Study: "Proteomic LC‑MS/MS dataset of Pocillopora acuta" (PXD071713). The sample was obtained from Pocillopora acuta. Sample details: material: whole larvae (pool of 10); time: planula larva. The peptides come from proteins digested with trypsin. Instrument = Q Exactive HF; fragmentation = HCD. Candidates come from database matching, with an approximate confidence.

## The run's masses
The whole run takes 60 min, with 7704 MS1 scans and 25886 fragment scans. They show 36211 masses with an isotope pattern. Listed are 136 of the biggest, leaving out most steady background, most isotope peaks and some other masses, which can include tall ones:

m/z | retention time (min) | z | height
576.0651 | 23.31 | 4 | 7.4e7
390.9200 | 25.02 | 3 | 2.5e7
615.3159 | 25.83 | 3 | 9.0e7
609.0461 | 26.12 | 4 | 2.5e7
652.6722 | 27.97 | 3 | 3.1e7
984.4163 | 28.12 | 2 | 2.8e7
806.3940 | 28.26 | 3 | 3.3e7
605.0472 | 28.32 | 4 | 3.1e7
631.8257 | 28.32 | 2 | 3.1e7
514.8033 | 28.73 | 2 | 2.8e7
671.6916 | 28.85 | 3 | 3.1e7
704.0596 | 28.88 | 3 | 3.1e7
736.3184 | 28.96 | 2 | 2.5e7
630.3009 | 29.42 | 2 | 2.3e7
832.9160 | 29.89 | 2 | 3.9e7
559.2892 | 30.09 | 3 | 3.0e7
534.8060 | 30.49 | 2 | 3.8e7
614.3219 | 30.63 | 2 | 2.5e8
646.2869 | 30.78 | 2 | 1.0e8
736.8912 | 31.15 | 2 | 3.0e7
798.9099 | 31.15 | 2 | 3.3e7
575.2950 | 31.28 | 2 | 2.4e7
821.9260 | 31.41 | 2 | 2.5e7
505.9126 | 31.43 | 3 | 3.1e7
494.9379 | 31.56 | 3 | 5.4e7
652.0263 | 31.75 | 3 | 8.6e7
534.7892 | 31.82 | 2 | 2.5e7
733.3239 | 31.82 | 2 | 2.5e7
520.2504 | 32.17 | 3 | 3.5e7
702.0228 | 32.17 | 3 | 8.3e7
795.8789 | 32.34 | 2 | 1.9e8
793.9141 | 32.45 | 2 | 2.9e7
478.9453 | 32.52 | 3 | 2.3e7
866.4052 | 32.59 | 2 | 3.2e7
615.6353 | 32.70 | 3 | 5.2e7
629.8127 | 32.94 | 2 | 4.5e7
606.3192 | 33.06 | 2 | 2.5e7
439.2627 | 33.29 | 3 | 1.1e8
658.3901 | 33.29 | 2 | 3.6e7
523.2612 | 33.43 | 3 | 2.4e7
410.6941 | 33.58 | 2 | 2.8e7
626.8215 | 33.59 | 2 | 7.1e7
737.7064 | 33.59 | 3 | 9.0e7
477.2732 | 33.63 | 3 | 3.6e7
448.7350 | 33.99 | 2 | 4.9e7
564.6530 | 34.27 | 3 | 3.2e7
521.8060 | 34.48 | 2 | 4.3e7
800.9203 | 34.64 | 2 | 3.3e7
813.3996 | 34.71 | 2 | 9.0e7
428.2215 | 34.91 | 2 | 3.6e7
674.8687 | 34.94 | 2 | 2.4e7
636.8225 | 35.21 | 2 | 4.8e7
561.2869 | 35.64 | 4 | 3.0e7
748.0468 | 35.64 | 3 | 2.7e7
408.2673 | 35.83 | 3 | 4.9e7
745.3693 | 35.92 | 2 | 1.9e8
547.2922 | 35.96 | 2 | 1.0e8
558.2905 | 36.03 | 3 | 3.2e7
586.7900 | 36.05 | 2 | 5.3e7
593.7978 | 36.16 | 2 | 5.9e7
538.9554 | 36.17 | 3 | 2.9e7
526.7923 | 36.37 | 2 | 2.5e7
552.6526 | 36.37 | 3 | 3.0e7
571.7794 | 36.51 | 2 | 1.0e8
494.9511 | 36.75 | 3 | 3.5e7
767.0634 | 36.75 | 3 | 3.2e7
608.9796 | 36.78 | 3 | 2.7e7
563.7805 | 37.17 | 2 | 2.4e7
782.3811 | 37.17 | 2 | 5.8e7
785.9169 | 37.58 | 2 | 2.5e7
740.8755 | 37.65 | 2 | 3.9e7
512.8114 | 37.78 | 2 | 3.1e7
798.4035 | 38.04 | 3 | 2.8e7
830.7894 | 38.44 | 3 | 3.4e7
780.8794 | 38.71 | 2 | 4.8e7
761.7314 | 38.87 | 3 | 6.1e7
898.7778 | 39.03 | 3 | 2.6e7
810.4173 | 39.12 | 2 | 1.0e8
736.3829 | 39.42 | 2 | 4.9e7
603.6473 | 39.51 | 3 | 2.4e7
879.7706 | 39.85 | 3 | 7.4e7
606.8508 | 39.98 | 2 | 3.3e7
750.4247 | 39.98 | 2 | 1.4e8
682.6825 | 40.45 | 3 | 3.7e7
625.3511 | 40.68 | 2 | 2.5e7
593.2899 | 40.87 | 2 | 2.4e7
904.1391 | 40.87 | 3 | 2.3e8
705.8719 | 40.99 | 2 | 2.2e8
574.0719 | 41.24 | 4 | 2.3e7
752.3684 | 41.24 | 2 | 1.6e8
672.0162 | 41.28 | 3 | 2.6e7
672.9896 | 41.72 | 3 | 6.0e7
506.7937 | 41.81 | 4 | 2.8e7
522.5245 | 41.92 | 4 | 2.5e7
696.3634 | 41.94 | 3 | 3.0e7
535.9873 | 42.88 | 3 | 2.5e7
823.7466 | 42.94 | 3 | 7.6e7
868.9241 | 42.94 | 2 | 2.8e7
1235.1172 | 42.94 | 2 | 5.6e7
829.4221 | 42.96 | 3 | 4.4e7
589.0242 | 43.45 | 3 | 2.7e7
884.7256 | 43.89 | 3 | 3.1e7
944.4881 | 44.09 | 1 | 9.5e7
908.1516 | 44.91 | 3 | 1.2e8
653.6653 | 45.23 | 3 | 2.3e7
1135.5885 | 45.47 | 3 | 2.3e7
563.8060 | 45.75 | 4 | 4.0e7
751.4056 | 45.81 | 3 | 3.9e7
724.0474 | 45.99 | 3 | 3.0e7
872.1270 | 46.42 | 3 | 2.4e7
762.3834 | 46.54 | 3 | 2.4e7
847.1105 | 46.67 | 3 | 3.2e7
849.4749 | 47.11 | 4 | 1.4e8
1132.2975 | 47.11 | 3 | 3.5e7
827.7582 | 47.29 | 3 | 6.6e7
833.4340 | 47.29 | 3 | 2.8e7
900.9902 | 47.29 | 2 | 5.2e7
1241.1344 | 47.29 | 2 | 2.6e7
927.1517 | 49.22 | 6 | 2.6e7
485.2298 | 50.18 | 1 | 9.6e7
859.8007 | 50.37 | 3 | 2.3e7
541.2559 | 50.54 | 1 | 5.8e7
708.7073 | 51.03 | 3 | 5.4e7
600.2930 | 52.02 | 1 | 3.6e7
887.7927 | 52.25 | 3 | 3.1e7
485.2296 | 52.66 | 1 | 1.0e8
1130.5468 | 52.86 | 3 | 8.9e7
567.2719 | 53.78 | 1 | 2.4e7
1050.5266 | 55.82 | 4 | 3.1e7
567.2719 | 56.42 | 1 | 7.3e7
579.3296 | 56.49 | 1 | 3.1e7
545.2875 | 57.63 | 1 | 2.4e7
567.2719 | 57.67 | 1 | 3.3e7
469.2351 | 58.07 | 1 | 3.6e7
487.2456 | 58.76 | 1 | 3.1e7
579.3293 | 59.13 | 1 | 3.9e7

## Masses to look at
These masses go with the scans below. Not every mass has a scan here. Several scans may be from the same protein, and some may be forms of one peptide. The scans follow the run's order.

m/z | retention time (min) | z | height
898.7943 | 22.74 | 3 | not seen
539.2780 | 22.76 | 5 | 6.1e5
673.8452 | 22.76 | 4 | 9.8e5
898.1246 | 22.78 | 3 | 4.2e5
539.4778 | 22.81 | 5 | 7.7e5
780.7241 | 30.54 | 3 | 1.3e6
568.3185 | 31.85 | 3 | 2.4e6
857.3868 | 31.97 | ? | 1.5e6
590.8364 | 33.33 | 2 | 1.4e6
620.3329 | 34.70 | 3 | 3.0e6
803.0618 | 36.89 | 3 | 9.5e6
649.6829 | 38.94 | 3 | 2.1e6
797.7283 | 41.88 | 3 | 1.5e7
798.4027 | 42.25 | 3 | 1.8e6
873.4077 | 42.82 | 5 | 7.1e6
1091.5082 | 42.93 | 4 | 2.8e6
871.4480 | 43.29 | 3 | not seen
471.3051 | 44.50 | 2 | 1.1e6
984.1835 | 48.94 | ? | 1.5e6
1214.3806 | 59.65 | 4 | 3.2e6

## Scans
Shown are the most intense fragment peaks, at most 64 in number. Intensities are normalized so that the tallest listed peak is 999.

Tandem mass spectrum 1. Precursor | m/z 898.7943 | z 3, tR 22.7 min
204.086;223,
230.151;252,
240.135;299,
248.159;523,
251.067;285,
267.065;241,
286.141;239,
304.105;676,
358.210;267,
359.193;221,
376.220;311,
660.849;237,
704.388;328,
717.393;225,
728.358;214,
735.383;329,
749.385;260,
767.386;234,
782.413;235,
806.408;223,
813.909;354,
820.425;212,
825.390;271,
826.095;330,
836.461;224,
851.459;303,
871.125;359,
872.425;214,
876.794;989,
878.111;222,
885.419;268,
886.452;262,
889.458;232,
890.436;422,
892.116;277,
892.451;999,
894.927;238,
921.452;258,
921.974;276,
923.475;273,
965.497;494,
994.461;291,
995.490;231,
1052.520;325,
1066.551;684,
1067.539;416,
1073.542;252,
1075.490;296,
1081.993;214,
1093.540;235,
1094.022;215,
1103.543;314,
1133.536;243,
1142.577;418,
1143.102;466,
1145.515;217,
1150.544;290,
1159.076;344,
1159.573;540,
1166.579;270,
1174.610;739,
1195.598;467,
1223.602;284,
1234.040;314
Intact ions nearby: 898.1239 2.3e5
Candidates, best first:
1. SEKPPRVEEKGM[+15.9949]LETNFNTLQTK as its M+2 isotope | very likely
Source protein: Alpha-actinin (pdam_00002880, A0A3M6U9E3, Pocillopora damicornis)
Marked peaks: y2-H2O at 230.15, y2 at 248.16, y3-H2O at 358.21, y3-NH3 at 359.19, y3 at 376.22, y6 at 704.39, y12^2 at 728.36, b13^2 at 749.39, b14^2 at 813.91, y21^3 at 826.10, y7 at 851.46, parent-CH4SO^3 at 876.79, parent-H2O^3 at 892.12, parent-NH3^3 at 892.45, b16^2 at 921.45, y8 at 965.50, b9 at 1052.52, y9 at 1066.55, b19-H2O^2 at 1093.54, b19-NH3^2 at 1094.02, b20-NH3^2 at 1150.54, b20^2 at 1159.08, b20^2 isotope at 1159.57, y20^2 at 1174.61, y10 at 1195.60

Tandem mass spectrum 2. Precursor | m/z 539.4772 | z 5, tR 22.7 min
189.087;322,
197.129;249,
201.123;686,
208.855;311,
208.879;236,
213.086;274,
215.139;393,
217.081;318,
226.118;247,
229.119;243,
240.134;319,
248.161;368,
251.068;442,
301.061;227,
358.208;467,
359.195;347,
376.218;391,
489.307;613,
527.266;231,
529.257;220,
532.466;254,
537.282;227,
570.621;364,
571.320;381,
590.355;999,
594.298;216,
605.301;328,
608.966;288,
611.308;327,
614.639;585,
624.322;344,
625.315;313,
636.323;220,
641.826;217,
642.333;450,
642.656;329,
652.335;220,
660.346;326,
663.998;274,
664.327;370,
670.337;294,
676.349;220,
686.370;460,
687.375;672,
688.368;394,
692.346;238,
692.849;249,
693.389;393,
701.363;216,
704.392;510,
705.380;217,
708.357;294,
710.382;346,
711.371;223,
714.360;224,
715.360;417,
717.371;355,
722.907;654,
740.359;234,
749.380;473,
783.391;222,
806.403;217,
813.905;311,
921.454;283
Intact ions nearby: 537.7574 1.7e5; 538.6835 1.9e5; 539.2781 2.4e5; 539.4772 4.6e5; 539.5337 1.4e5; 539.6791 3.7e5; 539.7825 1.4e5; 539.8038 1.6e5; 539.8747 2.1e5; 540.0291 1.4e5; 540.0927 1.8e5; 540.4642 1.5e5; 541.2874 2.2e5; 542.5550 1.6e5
Candidates, best first:
1. SEKPPRVEEKGM[+15.9949]LETNFNTLQTK as its M+1 isotope | very likely
2. SEKPP[+15.9949]RVEEKGMLETNFNTLQTK as its M+1 isotope | long shot
3. SEKP[+15.9949]PRVEEKGMLETNFNTLQTK as its M+1 isotope | long shot
These differ only in where the modification sits.
Source protein: Alpha-actinin (pdam_00002880, A0A3M6U9E3, Pocillopora damicornis)
Marked peaks (top candidate): a2 at 189.09, b2 at 217.08, y2 at 248.16, y3-H2O at 358.21, y3-NH3 at 359.20, y3 at 376.22, y4 at 489.31, y5 at 590.36, b16^3 at 614.64, y6-H2O at 686.37, y6-NH3 at 687.38, b12^2 at 692.85, y6 at 704.39, b13^2 at 749.38, y20^3 at 783.39, b14^2 at 813.91, b16^2 at 921.45

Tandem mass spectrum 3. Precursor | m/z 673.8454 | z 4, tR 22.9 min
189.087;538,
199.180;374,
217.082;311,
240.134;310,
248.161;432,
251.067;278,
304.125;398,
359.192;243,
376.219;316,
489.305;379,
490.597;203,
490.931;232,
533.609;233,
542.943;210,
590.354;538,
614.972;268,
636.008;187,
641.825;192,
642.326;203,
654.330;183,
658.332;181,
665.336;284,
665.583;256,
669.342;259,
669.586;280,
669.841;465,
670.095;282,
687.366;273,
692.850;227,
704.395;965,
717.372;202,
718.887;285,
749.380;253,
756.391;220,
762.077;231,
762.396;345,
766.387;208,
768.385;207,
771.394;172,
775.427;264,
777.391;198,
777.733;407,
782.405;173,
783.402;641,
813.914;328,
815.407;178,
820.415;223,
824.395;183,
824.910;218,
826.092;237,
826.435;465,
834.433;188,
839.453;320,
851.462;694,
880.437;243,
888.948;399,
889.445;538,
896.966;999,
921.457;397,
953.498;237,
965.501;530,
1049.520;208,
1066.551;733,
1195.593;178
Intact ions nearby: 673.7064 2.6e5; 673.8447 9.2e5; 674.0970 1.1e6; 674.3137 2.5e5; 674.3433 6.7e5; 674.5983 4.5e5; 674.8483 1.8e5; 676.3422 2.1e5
Candidates, best first:
1. SEKPPRVEEKGM[+15.9949]LETNFNTLQTK | near certain
Source protein: Alpha-actinin (pdam_00002880, A0A3M6U9E3, Pocillopora damicornis)
Marked peaks: a2 at 189.09, b2 at 217.08, y2 at 248.16, y3-NH3 at 359.19, y3 at 376.22, y4 at 489.31, b14^3 at 542.94, y5 at 590.35, parent-H2O^4 at 669.34, parent-NH3^4 at 669.59, parent-NH3^4 isotope at 669.84, parent-NH3^4 2nd isotope at 670.10, y6-NH3 at 687.37, b12^2 at 692.85, y6 at 704.40, y20^3 at 783.40, b14^2 at 813.91, y21^3 at 826.09, y7-NH3 at 834.43, y7 at 851.46, b16^2 at 921.46, y8 at 965.50, y9-NH3 at 1049.52, y9 at 1066.55, y10 at 1195.59

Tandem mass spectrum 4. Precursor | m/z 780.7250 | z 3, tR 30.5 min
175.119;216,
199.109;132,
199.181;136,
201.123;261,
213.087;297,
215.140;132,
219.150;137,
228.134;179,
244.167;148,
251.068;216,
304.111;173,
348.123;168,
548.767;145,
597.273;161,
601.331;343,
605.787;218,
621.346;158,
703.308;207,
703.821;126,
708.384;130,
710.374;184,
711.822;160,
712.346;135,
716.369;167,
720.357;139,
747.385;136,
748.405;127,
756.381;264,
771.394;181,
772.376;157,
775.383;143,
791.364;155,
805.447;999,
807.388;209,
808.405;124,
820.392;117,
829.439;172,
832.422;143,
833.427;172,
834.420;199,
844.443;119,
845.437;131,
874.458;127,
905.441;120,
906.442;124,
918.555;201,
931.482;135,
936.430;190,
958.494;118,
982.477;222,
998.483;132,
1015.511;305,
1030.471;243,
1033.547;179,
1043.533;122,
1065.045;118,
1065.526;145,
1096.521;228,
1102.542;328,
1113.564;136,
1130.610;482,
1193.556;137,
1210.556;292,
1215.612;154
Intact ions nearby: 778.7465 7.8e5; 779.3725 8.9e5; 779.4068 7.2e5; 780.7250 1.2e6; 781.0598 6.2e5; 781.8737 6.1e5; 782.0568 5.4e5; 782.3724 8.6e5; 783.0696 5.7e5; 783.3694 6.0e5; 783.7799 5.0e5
Candidates, best first:
1. FVHRDTPENNPDIPFELTAK | very likely
Source protein: Cytosol aminopeptidase domain-containing protein (pdam_00002430, A0A3M6USL0, Pocillopora damicornis)
Marked peaks: y2-NH3 at 201.12, a2 at 219.15, b9^2 at 548.77, b10-NH3^2 at 597.27, b10^2 at 605.79, b12-NH3^2 at 703.31, y6 at 708.38, b12^2 at 711.82, b6 at 756.38, y7 at 805.45, y15-H2O^2 at 834.42, b8 at 982.48, y9 at 1033.55, b9 at 1096.52, y10-NH3 at 1113.56, y10 at 1130.61, b10-NH3 at 1193.56, b10 at 1210.56

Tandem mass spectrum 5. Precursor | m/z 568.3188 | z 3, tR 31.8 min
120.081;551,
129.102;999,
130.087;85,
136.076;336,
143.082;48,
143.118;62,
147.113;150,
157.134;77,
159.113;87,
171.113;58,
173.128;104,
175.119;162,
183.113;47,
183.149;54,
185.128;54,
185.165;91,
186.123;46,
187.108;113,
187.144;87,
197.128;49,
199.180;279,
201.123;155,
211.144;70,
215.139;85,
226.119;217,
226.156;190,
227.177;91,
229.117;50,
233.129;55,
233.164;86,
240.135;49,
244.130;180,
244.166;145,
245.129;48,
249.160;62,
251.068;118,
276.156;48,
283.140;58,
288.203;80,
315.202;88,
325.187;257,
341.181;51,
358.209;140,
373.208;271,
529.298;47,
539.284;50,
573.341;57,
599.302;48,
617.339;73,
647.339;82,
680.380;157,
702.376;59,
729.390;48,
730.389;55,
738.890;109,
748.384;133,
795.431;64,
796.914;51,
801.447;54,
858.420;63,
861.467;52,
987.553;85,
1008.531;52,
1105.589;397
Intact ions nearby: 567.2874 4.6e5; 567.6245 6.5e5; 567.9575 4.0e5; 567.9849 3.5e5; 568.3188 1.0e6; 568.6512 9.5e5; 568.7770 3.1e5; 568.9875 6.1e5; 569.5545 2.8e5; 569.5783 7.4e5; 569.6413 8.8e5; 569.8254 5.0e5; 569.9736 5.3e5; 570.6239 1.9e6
Candidates, best first:
1. ILAGDKPFITTEELR | near certain
Source protein: Alpha-actinin (pdam_00002880, A0A3M6U9E3, Pocillopora damicornis)
Marked peaks: immonium F at 120.08, y1 at 175.12, a2 at 199.18, b2 at 227.18, y2 at 288.20, int(DKP) at 341.18, y5 at 647.34, y13^2 at 738.89, y6 at 748.38, y14^2 at 795.43, y7 at 861.47, y8 at 1008.53, y9 at 1105.59

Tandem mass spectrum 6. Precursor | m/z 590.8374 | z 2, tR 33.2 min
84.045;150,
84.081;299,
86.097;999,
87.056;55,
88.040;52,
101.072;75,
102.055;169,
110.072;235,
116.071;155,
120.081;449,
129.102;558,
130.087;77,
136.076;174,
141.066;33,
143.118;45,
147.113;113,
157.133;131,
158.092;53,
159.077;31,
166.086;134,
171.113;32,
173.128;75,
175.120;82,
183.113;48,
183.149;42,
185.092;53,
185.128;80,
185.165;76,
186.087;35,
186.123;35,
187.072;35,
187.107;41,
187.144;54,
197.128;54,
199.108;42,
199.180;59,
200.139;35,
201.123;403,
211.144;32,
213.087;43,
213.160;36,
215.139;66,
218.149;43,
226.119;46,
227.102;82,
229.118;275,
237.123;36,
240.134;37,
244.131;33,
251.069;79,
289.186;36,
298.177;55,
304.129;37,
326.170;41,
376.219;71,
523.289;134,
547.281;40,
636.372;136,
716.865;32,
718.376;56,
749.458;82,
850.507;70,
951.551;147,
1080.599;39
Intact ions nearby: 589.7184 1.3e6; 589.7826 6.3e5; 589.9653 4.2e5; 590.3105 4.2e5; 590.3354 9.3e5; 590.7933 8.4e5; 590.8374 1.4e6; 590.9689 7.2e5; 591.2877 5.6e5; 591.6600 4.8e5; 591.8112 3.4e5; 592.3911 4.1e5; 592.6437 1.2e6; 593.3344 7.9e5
Candidates, best first:
1. VETTLIFSAAK as its M+1 isotope | near certain
Source protein: Cytosol aminopeptidase domain-containing protein (pdam_00002430, A0A3M6USL0, Pocillopora damicornis)
Marked peaks: immonium E-H2O at 84.05, immonium K-NH3 at 84.08, immonium L/I at 86.10, immonium E at 102.06, immonium F at 120.08, y1-H2O at 129.10, y1-NH3 at 130.09, int(SA-H2O) at 141.07, y1 at 147.11, int(SA) at 159.08, int(TL-CO) at 187.14, int(TL-H2O) at 197.13, y2-H2O at 200.14, a2 at 201.12, int(TL) at 215.14, y2 at 218.15, b2 at 229.12, y3 at 289.19, y4 at 376.22, y5 at 523.29, y6 at 636.37, y7 at 749.46, y8 at 850.51, y9 at 951.55, y10 at 1080.60

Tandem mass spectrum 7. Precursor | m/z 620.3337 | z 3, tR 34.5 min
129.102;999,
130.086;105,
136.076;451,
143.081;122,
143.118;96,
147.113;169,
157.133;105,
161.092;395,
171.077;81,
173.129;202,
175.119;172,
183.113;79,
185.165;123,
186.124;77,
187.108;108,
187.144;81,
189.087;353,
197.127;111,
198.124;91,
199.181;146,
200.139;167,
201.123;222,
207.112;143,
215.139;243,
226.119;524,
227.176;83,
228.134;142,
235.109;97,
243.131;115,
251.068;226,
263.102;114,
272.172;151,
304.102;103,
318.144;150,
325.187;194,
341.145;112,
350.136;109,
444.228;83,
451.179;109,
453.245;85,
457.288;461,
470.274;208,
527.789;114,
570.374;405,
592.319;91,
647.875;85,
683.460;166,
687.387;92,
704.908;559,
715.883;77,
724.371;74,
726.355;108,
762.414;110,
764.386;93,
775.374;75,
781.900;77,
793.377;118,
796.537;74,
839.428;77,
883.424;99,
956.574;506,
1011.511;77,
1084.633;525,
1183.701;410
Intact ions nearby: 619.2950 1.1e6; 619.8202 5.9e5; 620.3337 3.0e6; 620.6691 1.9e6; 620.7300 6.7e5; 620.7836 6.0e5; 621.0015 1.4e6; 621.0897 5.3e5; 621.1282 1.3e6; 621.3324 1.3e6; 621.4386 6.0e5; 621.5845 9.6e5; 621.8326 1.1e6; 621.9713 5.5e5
Candidates, best first:
1. TSFDPQVQGCLIIGKPR | very likely
Source protein: Cytosol aminopeptidase domain-containing protein (pdam_00002430, A0A3M6USL0, Pocillopora damicornis)
Marked peaks: a2 at 161.09, b2-H2O at 171.08, y1 at 175.12, int(GK) at 186.12, b2 at 189.09, int(PQ-CO) at 198.12, int(LI-CO) at 199.18, int(QV-CO) at 200.14, int(SF-CO) at 207.11, int(PQ) at 226.12, int(LI) at 227.18, int(QV) at 228.13, int(SF) at 235.11, int(FD) at 263.10, y2 at 272.17, b3-H2O at 318.14, int(PQV) at 325.19, int(DPQ) at 341.15, int(SFD) at 350.14, b4 at 451.18, int(PQVQ) at 453.25, y4 at 457.29, y9-NH3^2 at 470.27, y5 at 570.37, y12-NH3^2 at 647.88, y6 at 683.46, y13^2 at 704.91, y7 at 796.54, y9 at 956.57, y10 at 1084.63, y11 at 1183.70

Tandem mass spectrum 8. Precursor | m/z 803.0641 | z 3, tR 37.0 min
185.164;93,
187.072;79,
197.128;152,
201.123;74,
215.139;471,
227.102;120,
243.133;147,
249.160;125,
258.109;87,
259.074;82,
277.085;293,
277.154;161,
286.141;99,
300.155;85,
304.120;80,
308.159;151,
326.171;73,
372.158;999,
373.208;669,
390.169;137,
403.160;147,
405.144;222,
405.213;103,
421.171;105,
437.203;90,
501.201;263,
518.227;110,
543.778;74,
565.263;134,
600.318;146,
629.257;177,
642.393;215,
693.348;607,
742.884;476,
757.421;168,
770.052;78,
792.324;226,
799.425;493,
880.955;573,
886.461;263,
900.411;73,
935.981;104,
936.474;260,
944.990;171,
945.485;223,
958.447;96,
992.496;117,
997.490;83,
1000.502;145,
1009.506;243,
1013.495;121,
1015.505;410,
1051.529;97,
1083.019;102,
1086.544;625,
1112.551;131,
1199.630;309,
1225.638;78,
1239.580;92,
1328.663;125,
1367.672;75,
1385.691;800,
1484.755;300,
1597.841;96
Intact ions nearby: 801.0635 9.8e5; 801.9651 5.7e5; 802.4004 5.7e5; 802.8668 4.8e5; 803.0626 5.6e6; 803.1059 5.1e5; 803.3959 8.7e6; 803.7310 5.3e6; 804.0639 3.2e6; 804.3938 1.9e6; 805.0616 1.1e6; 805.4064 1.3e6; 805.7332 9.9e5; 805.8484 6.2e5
Candidates, best first:
1. ELM[+15.9949]EQYLVGELAEEDRIPEK | near certain
Source protein: Cytochrome b5 (pdam_00014784, A0A3M6U6V7, Pocillopora damicornis)
Marked peaks: int(GE) at 187.07, a2 at 215.14, int(PE) at 227.10, b2 at 243.13, int(YL-CO) at 249.16, int(EQ) at 258.11, int(M[+15.9949]E-H2O) at 259.07, int(M[+15.9949]E) at 277.09, int(YL) at 277.15, int(VGE) at 286.14, int(GEL) at 300.16, b3-CH4SO at 326.17, b3-H2O at 372.16, y3 at 373.21, b3 at 390.17, int(EQY-H2O) at 403.16, int(M[+15.9949]EQ) at 405.14, int(QYL) at 405.21, int(EQY) at 421.17, b4-H2O at 501.20, int(LM[+15.9949]EQ) at 518.23, y9^2 at 543.78, y10^2 at 600.32, b5-H2O at 629.26, y5 at 642.39, y12^2 at 693.35, y13^2 at 742.88, y6 at 757.42, b6-H2O at 792.32, y14^2 at 799.43, y15^2 at 880.96, y7 at 886.46, y16-H2O^2 at 935.98, y16-NH3^2 at 936.47, y16^2 at 944.99, y16^2 isotope at 945.49, y8-H2O at 997.49, y17-H2O^2 at 1000.50, y17^2 at 1009.51, y8 at 1015.51, y18^2 at 1083.02, y9 at 1086.54, y10 at 1199.63, y11 at 1328.66, y12-H2O at 1367.67, y12 at 1385.69, y13 at 1484.76, y14 at 1597.84

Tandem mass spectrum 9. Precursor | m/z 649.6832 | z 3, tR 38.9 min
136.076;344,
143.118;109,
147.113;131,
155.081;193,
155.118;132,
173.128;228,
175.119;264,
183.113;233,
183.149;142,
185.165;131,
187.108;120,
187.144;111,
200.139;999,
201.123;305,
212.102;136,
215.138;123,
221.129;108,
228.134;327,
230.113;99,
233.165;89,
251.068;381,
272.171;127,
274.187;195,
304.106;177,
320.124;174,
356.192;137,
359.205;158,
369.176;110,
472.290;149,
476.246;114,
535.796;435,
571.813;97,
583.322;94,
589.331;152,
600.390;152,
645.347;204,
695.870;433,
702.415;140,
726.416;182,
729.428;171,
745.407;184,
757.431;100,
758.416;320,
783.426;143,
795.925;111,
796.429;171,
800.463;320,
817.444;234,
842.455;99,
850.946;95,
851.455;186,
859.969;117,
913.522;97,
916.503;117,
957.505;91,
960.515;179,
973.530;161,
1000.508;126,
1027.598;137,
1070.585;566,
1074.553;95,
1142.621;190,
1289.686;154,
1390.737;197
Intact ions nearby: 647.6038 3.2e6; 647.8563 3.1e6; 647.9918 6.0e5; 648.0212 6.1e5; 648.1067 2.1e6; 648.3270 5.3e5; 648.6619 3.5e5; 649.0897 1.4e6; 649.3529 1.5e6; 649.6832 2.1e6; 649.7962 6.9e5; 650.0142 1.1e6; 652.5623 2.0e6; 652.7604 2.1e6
Candidates, best first:
1. NLQTVTFDNLAEKLSPR as its M+1 isotope | near certain
Source protein: Cytosol aminopeptidase domain-containing protein (pdam_00002430, A0A3M6USL0, Pocillopora damicornis)
Marked peaks: int(TV-CO) at 173.13, y1 at 175.12, int(TV-H2O) at 183.11, a2 at 200.14, int(TV) at 201.12, int(QT-H2O) at 212.10, b2 at 228.13, int(QT) at 230.11, y2 at 272.17, b3 at 356.19, y3 at 359.21, y4 at 472.29, y10^2 at 571.81, y5 at 600.39, y11^2 at 645.35, y12^2 at 695.87, y6 at 729.43, y13^2 at 745.41, y7-NH3 at 783.43, y14^2 at 795.93, y14^2 isotope at 796.43, y7 at 800.46, y15-H2O^2 at 850.95, y15-NH3^2 at 851.46, y15^2 at 859.97, y16^2 at 916.50, y9 at 1027.60, y10 at 1142.62, y11 at 1289.69, y12 at 1390.74

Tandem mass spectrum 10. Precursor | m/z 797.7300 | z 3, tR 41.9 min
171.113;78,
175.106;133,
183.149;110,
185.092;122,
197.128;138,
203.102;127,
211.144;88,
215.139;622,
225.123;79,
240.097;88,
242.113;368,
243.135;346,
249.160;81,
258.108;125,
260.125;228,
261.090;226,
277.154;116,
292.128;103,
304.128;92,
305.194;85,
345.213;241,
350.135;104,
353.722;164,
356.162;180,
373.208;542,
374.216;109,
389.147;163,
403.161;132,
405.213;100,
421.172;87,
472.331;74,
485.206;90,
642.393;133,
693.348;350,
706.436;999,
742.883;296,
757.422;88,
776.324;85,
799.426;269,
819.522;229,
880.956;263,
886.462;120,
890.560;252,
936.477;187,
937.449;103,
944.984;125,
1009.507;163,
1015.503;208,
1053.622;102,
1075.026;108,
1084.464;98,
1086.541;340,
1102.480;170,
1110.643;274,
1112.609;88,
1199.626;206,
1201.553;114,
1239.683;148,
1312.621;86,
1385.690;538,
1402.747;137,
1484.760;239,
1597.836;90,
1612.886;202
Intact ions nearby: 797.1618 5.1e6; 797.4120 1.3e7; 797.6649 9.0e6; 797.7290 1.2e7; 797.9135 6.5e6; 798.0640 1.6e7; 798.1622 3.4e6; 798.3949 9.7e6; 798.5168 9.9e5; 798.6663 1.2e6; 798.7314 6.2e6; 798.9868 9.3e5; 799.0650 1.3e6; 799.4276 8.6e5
Compared with scan 8, the neutral mass is about 16.00 Da lighter. The peaks in common include scan 8's y12^2, y13, y13^2, y14, y14^2, y15^2, y16^2 and y17^2. Moved by the same mass, divided by the ion's charge: scan 8's y18^2 to 1075.03.
Candidates, best first:
1. ELMEQYLVGELAEEDRIPEK | near certain
Source protein: Cytochrome b5 (pdam_00014784, A0A3M6U6V7, Pocillopora damicornis)
Marked peaks: int(IP-CO) at 183.15, int(IP) at 211.14, a2 at 215.14, b2-H2O at 225.12, int(EQ-H2O) at 240.10, b2 at 243.14, int(YL-CO) at 249.16, int(EQ) at 258.11, int(ME) at 261.09, int(YL) at 277.15, int(QY) at 292.13, b3-H2O at 356.16, y3 at 373.21, int(MEQ) at 389.15, int(EQY-H2O) at 403.16, int(QYL) at 405.21, int(EQY) at 421.17, b4-H2O at 485.21, y5 at 642.39, y12^2 at 693.35, y13^2 at 742.88, y6 at 757.42, b6-H2O at 776.32, y14^2 at 799.43, y15^2 at 880.96, y7 at 886.46, y16-NH3^2 at 936.48, y16^2 at 944.98, y17^2 at 1009.51, y8 at 1015.50, y18^2 at 1075.03, y9 at 1086.54, y10 at 1199.63, y12 at 1385.69, y13 at 1484.76, y14 at 1597.84

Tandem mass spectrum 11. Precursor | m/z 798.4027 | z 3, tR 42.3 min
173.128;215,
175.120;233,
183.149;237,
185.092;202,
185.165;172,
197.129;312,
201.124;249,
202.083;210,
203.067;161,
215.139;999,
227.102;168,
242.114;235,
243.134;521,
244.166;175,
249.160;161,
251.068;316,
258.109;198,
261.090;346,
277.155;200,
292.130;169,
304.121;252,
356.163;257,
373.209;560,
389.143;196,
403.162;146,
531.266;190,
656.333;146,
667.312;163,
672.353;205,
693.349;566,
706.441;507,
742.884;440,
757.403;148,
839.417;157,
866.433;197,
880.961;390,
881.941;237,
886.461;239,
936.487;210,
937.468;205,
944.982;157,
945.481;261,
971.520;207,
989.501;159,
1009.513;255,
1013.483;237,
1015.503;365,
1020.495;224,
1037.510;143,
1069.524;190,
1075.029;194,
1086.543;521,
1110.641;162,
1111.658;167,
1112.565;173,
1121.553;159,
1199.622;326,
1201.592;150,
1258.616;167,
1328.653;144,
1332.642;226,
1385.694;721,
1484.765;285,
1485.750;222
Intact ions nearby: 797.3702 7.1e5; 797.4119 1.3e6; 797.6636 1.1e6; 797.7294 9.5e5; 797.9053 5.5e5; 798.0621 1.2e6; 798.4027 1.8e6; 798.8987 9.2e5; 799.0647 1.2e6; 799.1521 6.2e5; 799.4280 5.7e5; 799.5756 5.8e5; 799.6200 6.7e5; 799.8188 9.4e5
Candidates, best first:
1. ELMEQYLVGELAEEDRIPEK as its M+2 isotope | near certain
Source protein: Cytochrome b5 (pdam_00014784, A0A3M6U6V7, Pocillopora damicornis)
Marked peaks: a2 at 215.14, int(PE) at 227.10, b2 at 243.13, int(YL-CO) at 249.16, int(EQ) at 258.11, int(ME) at 261.09, int(YL) at 277.16, int(QY) at 292.13, b3-H2O at 356.16, y3 at 373.21, y11-NH3^2 at 656.33, y12^2 at 693.35, y13^2 at 742.88, y15^2 at 880.96, y7 at 886.46, y16-NH3^2 at 936.49, y16^2 at 944.98, y16^2 isotope at 945.48, y17^2 at 1009.51, y8 at 1015.50, y9-NH3 at 1069.52, y18^2 at 1075.03, y9 at 1086.54, y10 at 1199.62, y11 at 1328.65, y12 at 1385.69, y13 at 1484.77

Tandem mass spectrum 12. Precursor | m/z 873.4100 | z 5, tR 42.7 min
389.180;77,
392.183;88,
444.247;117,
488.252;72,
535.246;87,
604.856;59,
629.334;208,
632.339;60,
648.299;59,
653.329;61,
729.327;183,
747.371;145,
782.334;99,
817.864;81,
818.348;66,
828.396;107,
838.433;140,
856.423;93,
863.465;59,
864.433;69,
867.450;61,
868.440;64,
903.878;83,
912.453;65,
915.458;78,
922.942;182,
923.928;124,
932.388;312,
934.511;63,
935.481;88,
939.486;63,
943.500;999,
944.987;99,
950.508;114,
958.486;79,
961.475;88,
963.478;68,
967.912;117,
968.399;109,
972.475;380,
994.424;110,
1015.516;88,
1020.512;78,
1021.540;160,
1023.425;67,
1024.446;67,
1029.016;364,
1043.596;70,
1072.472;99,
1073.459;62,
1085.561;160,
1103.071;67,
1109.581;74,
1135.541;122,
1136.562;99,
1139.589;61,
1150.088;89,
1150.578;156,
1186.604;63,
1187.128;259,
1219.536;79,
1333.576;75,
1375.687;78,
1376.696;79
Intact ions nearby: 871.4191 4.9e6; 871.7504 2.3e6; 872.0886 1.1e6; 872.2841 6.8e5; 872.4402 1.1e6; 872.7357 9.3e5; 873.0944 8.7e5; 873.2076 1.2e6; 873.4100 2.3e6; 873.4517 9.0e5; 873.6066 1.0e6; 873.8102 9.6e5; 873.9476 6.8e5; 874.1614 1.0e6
Candidates, best first:
1. IYDITKFLDEHPGGEEVLLEQAGGDATENFEDVGHSSDAR as its M+2 isotope | very likely
Source protein: Cytochrome b5 (pdam_00014784, A0A3M6U6V7, Pocillopora damicornis)
Marked peaks: b3 at 392.18, y5 at 535.25, y7 at 729.33, y14^2 at 782.33, y15^2 at 817.86, y8 at 828.40, b7-H2O at 863.47, y17^2 at 903.88, b16^2 at 922.94, y18^2 at 932.39, b17-H2O^2 at 963.48, y19^2 at 967.91, b17^2 at 972.48, b18-NH3^2 at 1020.51, y20-NH3^2 at 1023.43, b18^2 at 1029.02, y10 at 1072.47, b19^2 at 1085.56, b9 at 1109.58, b20^2 at 1150.09, y11 at 1219.54, y12 at 1333.58, b11 at 1375.69, b11 isotope at 1376.70

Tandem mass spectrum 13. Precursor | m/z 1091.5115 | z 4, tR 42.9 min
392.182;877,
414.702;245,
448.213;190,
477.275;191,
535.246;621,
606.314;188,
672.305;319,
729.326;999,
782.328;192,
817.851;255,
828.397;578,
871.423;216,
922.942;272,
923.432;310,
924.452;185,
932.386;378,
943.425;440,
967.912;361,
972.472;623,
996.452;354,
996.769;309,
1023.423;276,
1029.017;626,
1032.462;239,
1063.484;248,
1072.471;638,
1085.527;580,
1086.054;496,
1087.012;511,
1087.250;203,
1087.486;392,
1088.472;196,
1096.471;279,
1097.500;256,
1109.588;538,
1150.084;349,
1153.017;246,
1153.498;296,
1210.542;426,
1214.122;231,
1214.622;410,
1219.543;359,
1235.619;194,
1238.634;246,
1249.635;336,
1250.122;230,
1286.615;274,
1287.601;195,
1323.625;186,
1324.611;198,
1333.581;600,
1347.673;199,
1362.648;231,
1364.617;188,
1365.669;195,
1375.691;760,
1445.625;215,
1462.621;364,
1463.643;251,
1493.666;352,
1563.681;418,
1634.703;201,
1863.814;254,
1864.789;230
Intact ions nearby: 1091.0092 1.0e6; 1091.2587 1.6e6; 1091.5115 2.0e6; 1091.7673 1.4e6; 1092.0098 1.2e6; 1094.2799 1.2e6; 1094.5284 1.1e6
Candidates, best first:
1. IYDITKFLDEHPGGEEVLLEQAGGDATENFEDVGHSSDAR as its M+2 isotope | near certain
Source protein: Cytochrome b5 (pdam_00014784, A0A3M6U6V7, Pocillopora damicornis)
Marked peaks: b3 at 392.18, y8^2 at 414.70, y4 at 448.21, y5 at 535.25, b5 at 606.31, y6 at 672.31, y7 at 729.33, y14^2 at 782.33, y15^2 at 817.85, y8 at 828.40, b24^3 at 871.42, b16^2 at 922.94, y18^2 at 932.39, y9 at 943.43, y19^2 at 967.91, b17^2 at 972.47, y20-NH3^2 at 1023.42, b18^2 at 1029.02, y10 at 1072.47, y21^2 at 1096.47, b9 at 1109.59, b20^2 at 1150.08, y22^2 at 1153.02, b21^2 at 1214.12, b21^2 isotope at 1214.62, y11 at 1219.54, b10 at 1238.63, b22^2 at 1249.64, y12 at 1333.58, b11 at 1375.69, y13 at 1462.62, y29^2 at 1493.67, y14 at 1563.68, y15 at 1634.70

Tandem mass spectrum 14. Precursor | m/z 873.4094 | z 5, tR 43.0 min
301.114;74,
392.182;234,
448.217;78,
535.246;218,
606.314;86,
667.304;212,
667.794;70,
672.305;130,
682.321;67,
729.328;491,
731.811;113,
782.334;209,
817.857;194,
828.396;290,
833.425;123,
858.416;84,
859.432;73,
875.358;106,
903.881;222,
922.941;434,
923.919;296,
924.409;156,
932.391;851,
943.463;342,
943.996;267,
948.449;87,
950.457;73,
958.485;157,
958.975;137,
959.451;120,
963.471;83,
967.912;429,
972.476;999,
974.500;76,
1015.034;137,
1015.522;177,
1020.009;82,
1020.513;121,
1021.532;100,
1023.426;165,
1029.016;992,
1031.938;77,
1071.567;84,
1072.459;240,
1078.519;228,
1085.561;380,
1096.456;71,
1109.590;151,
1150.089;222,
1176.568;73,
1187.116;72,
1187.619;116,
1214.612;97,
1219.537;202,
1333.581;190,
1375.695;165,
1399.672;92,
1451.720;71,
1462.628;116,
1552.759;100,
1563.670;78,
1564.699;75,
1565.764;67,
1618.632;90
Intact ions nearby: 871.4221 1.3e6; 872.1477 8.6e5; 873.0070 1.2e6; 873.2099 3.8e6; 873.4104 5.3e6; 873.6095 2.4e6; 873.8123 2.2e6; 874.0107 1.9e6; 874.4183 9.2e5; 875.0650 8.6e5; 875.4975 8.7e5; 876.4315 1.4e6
Candidates, best first:
1. IYDITKFLDEHPGGEEVLLEQAGGDATENFEDVGHSSDAR as its M+2 isotope | near certain
Source protein: Cytochrome b5 (pdam_00014784, A0A3M6U6V7, Pocillopora damicornis)
Marked peaks: int(AGGD) at 301.11, b3 at 392.18, y4 at 448.22, y5 at 535.25, b5 at 606.31, y6 at 672.31, y7 at 729.33, y13^2 at 731.81, y14^2 at 782.33, y15^2 at 817.86, y8 at 828.40, b22^3 at 833.43, b15^2 at 858.42, y17^2 at 903.88, b16^2 at 922.94, y18^2 at 932.39, b17-H2O^2 at 963.47, y19^2 at 967.91, b17^2 at 972.48, b18-H2O^2 at 1020.01, b18-NH3^2 at 1020.51, y20-NH3^2 at 1023.43, b18^2 at 1029.02, y20^2 at 1031.94, y10 at 1072.46, b19^2 at 1085.56, y21^2 at 1096.46, b9 at 1109.59, b20^2 at 1150.09, y11 at 1219.54, y12 at 1333.58, b11 at 1375.70, b26^2 at 1399.67, y13 at 1462.63, y14 at 1563.67

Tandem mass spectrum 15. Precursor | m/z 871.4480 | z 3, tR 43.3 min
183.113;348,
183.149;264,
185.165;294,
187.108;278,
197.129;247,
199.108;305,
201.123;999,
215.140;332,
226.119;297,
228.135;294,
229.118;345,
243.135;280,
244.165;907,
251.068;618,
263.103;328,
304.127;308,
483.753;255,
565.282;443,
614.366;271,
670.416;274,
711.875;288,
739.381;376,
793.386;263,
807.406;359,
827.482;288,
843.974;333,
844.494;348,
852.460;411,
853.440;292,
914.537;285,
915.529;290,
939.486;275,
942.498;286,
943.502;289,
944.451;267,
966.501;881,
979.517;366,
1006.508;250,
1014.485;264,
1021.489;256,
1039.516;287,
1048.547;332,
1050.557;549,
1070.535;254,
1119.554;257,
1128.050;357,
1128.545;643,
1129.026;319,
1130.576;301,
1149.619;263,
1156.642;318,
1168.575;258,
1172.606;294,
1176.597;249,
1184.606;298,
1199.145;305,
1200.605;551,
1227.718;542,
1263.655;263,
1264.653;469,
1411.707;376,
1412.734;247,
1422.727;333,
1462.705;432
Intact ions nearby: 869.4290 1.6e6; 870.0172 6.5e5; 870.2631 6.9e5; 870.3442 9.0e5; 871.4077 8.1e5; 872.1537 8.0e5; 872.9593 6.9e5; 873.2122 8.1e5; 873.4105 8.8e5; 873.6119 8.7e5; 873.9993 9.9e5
Candidates, best first:
1. ERPLENLNYAFDVAEKHLDIPK as its M+1 isotope | likely
Source protein: Alpha-actinin (pdam_00002880, A0A3M6U9E3, Pocillopora damicornis), if the peptide is right
Marked peaks: y2 at 244.17, b8^2 at 483.75, b9^2 at 565.28, b6 at 739.38, b7 at 852.46, b8 at 966.50, b18^2 at 1070.54, b19-NH3^2 at 1119.55, b19^2 at 1128.05, b19^2 isotope at 1128.55, a10 at 1172.61, b20^2 at 1184.61, b10 at 1200.61, b12 at 1462.71

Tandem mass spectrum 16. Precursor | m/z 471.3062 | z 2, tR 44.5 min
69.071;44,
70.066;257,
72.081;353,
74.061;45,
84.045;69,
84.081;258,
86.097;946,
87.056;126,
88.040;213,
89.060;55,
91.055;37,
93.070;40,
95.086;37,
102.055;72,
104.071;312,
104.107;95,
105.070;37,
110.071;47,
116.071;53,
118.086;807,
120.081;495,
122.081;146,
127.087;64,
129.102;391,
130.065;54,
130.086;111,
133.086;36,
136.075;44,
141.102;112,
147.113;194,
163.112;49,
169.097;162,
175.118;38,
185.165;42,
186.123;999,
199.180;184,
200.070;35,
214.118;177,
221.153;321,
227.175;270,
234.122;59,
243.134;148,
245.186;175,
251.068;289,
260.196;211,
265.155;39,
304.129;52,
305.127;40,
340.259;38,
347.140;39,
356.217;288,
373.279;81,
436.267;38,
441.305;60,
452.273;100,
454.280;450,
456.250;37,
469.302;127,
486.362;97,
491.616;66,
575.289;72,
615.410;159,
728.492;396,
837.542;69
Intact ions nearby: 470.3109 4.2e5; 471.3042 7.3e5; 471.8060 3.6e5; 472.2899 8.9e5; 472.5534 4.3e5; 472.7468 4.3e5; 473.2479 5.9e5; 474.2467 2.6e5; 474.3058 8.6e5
Candidates, best first:
1. NVLELILK | near certain
Source protein: DM domain-containing protein (pdam_00013102, A0A3M6TVZ4, Pocillopora damicornis)
Marked peaks: immonium V at 72.08, immonium E-H2O at 84.05, immonium K-NH3 at 84.08, immonium L/I at 86.10, a1 at 87.06, immonium E at 102.06, y1-H2O at 129.10, y1-NH3 at 130.09, y1 at 147.11, a2 at 186.12, b2 at 214.12, y2 at 260.20, int(LIL) at 340.26, int(LEL) at 356.22, y3 at 373.28, b4 at 456.25, int(LELI) at 469.30, y4 at 486.36, y5 at 615.41, y6 at 728.49

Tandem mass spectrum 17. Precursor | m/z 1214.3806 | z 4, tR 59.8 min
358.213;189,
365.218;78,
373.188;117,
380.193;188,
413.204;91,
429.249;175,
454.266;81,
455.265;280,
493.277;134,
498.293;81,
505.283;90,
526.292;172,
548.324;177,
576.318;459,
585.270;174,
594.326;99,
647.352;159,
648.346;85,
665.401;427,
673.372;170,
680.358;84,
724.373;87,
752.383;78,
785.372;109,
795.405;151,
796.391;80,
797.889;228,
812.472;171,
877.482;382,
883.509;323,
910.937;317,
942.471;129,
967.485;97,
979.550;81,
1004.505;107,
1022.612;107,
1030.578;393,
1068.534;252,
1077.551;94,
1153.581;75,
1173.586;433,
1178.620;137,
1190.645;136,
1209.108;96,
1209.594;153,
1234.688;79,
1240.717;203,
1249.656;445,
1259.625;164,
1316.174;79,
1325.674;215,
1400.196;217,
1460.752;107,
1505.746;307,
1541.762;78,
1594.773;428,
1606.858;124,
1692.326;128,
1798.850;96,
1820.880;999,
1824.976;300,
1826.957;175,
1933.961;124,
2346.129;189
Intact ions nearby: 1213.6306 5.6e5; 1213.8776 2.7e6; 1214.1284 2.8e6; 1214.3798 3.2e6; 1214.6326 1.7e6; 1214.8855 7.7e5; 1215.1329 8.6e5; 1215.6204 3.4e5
Candidates, best first: unassigned

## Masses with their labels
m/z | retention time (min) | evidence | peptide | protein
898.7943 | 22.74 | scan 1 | SEKPPRVEEKGM[+15.9949]LETNFNTLQTK as its M+2 isotope | Alpha-actinin (A0A3M6U9E3)
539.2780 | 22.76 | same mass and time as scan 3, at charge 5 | SEKPPRVEEKGM[+15.9949]LETNFNTLQTK | Alpha-actinin (A0A3M6U9E3)
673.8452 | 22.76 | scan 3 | SEKPPRVEEKGM[+15.9949]LETNFNTLQTK | Alpha-actinin (A0A3M6U9E3)
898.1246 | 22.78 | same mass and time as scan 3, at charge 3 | SEKPPRVEEKGM[+15.9949]LETNFNTLQTK | Alpha-actinin (A0A3M6U9E3)
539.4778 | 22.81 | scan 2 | SEKPPRVEEKGM[+15.9949]LETNFNTLQTK as its M+1 isotope (site uncertain) | Alpha-actinin (A0A3M6U9E3)
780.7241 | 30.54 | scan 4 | FVHRDTPENNPDIPFELTAK | Cytosol aminopeptidase domain-containing protein (A0A3M6USL0)
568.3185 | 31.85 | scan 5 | ILAGDKPFITTEELR | Alpha-actinin (A0A3M6U9E3)
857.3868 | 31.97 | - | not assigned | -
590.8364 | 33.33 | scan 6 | VETTLIFSAAK as its M+1 isotope | Cytosol aminopeptidase domain-containing protein (A0A3M6USL0)
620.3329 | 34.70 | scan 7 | TSFDPQVQGCLIIGKPR | Cytosol aminopeptidase domain-containing protein (A0A3M6USL0)
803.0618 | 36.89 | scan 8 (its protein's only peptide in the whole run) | ELM[+15.9949]EQYLVGELAEEDRIPEK | Cytochrome b5 (A0A3M6U6V7) (rests on one peptide)
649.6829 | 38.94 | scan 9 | NLQTVTFDNLAEKLSPR as its M+1 isotope | Cytosol aminopeptidase domain-containing protein (A0A3M6USL0)
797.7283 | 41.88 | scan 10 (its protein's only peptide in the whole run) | ELMEQYLVGELAEEDRIPEK | Cytochrome b5 (A0A3M6U6V7) (rests on one peptide)
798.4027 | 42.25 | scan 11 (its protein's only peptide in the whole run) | ELMEQYLVGELAEEDRIPEK as its M+2 isotope | Cytochrome b5 (A0A3M6U6V7) (rests on one peptide)
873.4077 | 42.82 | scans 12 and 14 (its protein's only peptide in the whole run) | IYDITKFLDEHPGGEEVLLEQAGGDATENFEDVGHSSDAR as its M+2 isotope | Cytochrome b5 (A0A3M6U6V7) (rests on one peptide)
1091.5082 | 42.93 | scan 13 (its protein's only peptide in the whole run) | IYDITKFLDEHPGGEEVLLEQAGGDATENFEDVGHSSDAR as its M+2 isotope | Cytochrome b5 (A0A3M6U6V7) (rests on one peptide)
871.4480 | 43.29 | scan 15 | ERPLENLNYAFDVAEKHLDIPK as its M+1 isotope (uncertain) | Alpha-actinin (A0A3M6U9E3), if the peptide is right
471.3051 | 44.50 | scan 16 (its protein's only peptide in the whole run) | NVLELILK | DM domain-containing protein (A0A3M6TVZ4) (rests on one peptide)
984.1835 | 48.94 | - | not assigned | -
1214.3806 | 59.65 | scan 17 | not assigned | -

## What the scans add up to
- Scans 1, 2, 3 and 5: 2 peptides of Alpha-actinin (pdam_00002880, A0A3M6U9E3, Pocillopora damicornis). These scans cover residues 319-341 and 756-770 of its 813 residues. Scan 15 may belong here too.
- Scans 4, 6, 7 and 9: 4 peptides of Cytosol aminopeptidase domain-containing protein (pdam_00002430, A0A3M6USL0, Pocillopora damicornis). These scans cover residues 2-46 and 438-457 of its 648 residues.
- Scans 8, 10, 11, 12, 13 and 14: 2 peptides of Cytochrome b5 (pdam_00014784, A0A3M6U6V7, Pocillopora damicornis). These scans cover residues 33-92 of its 133 residues.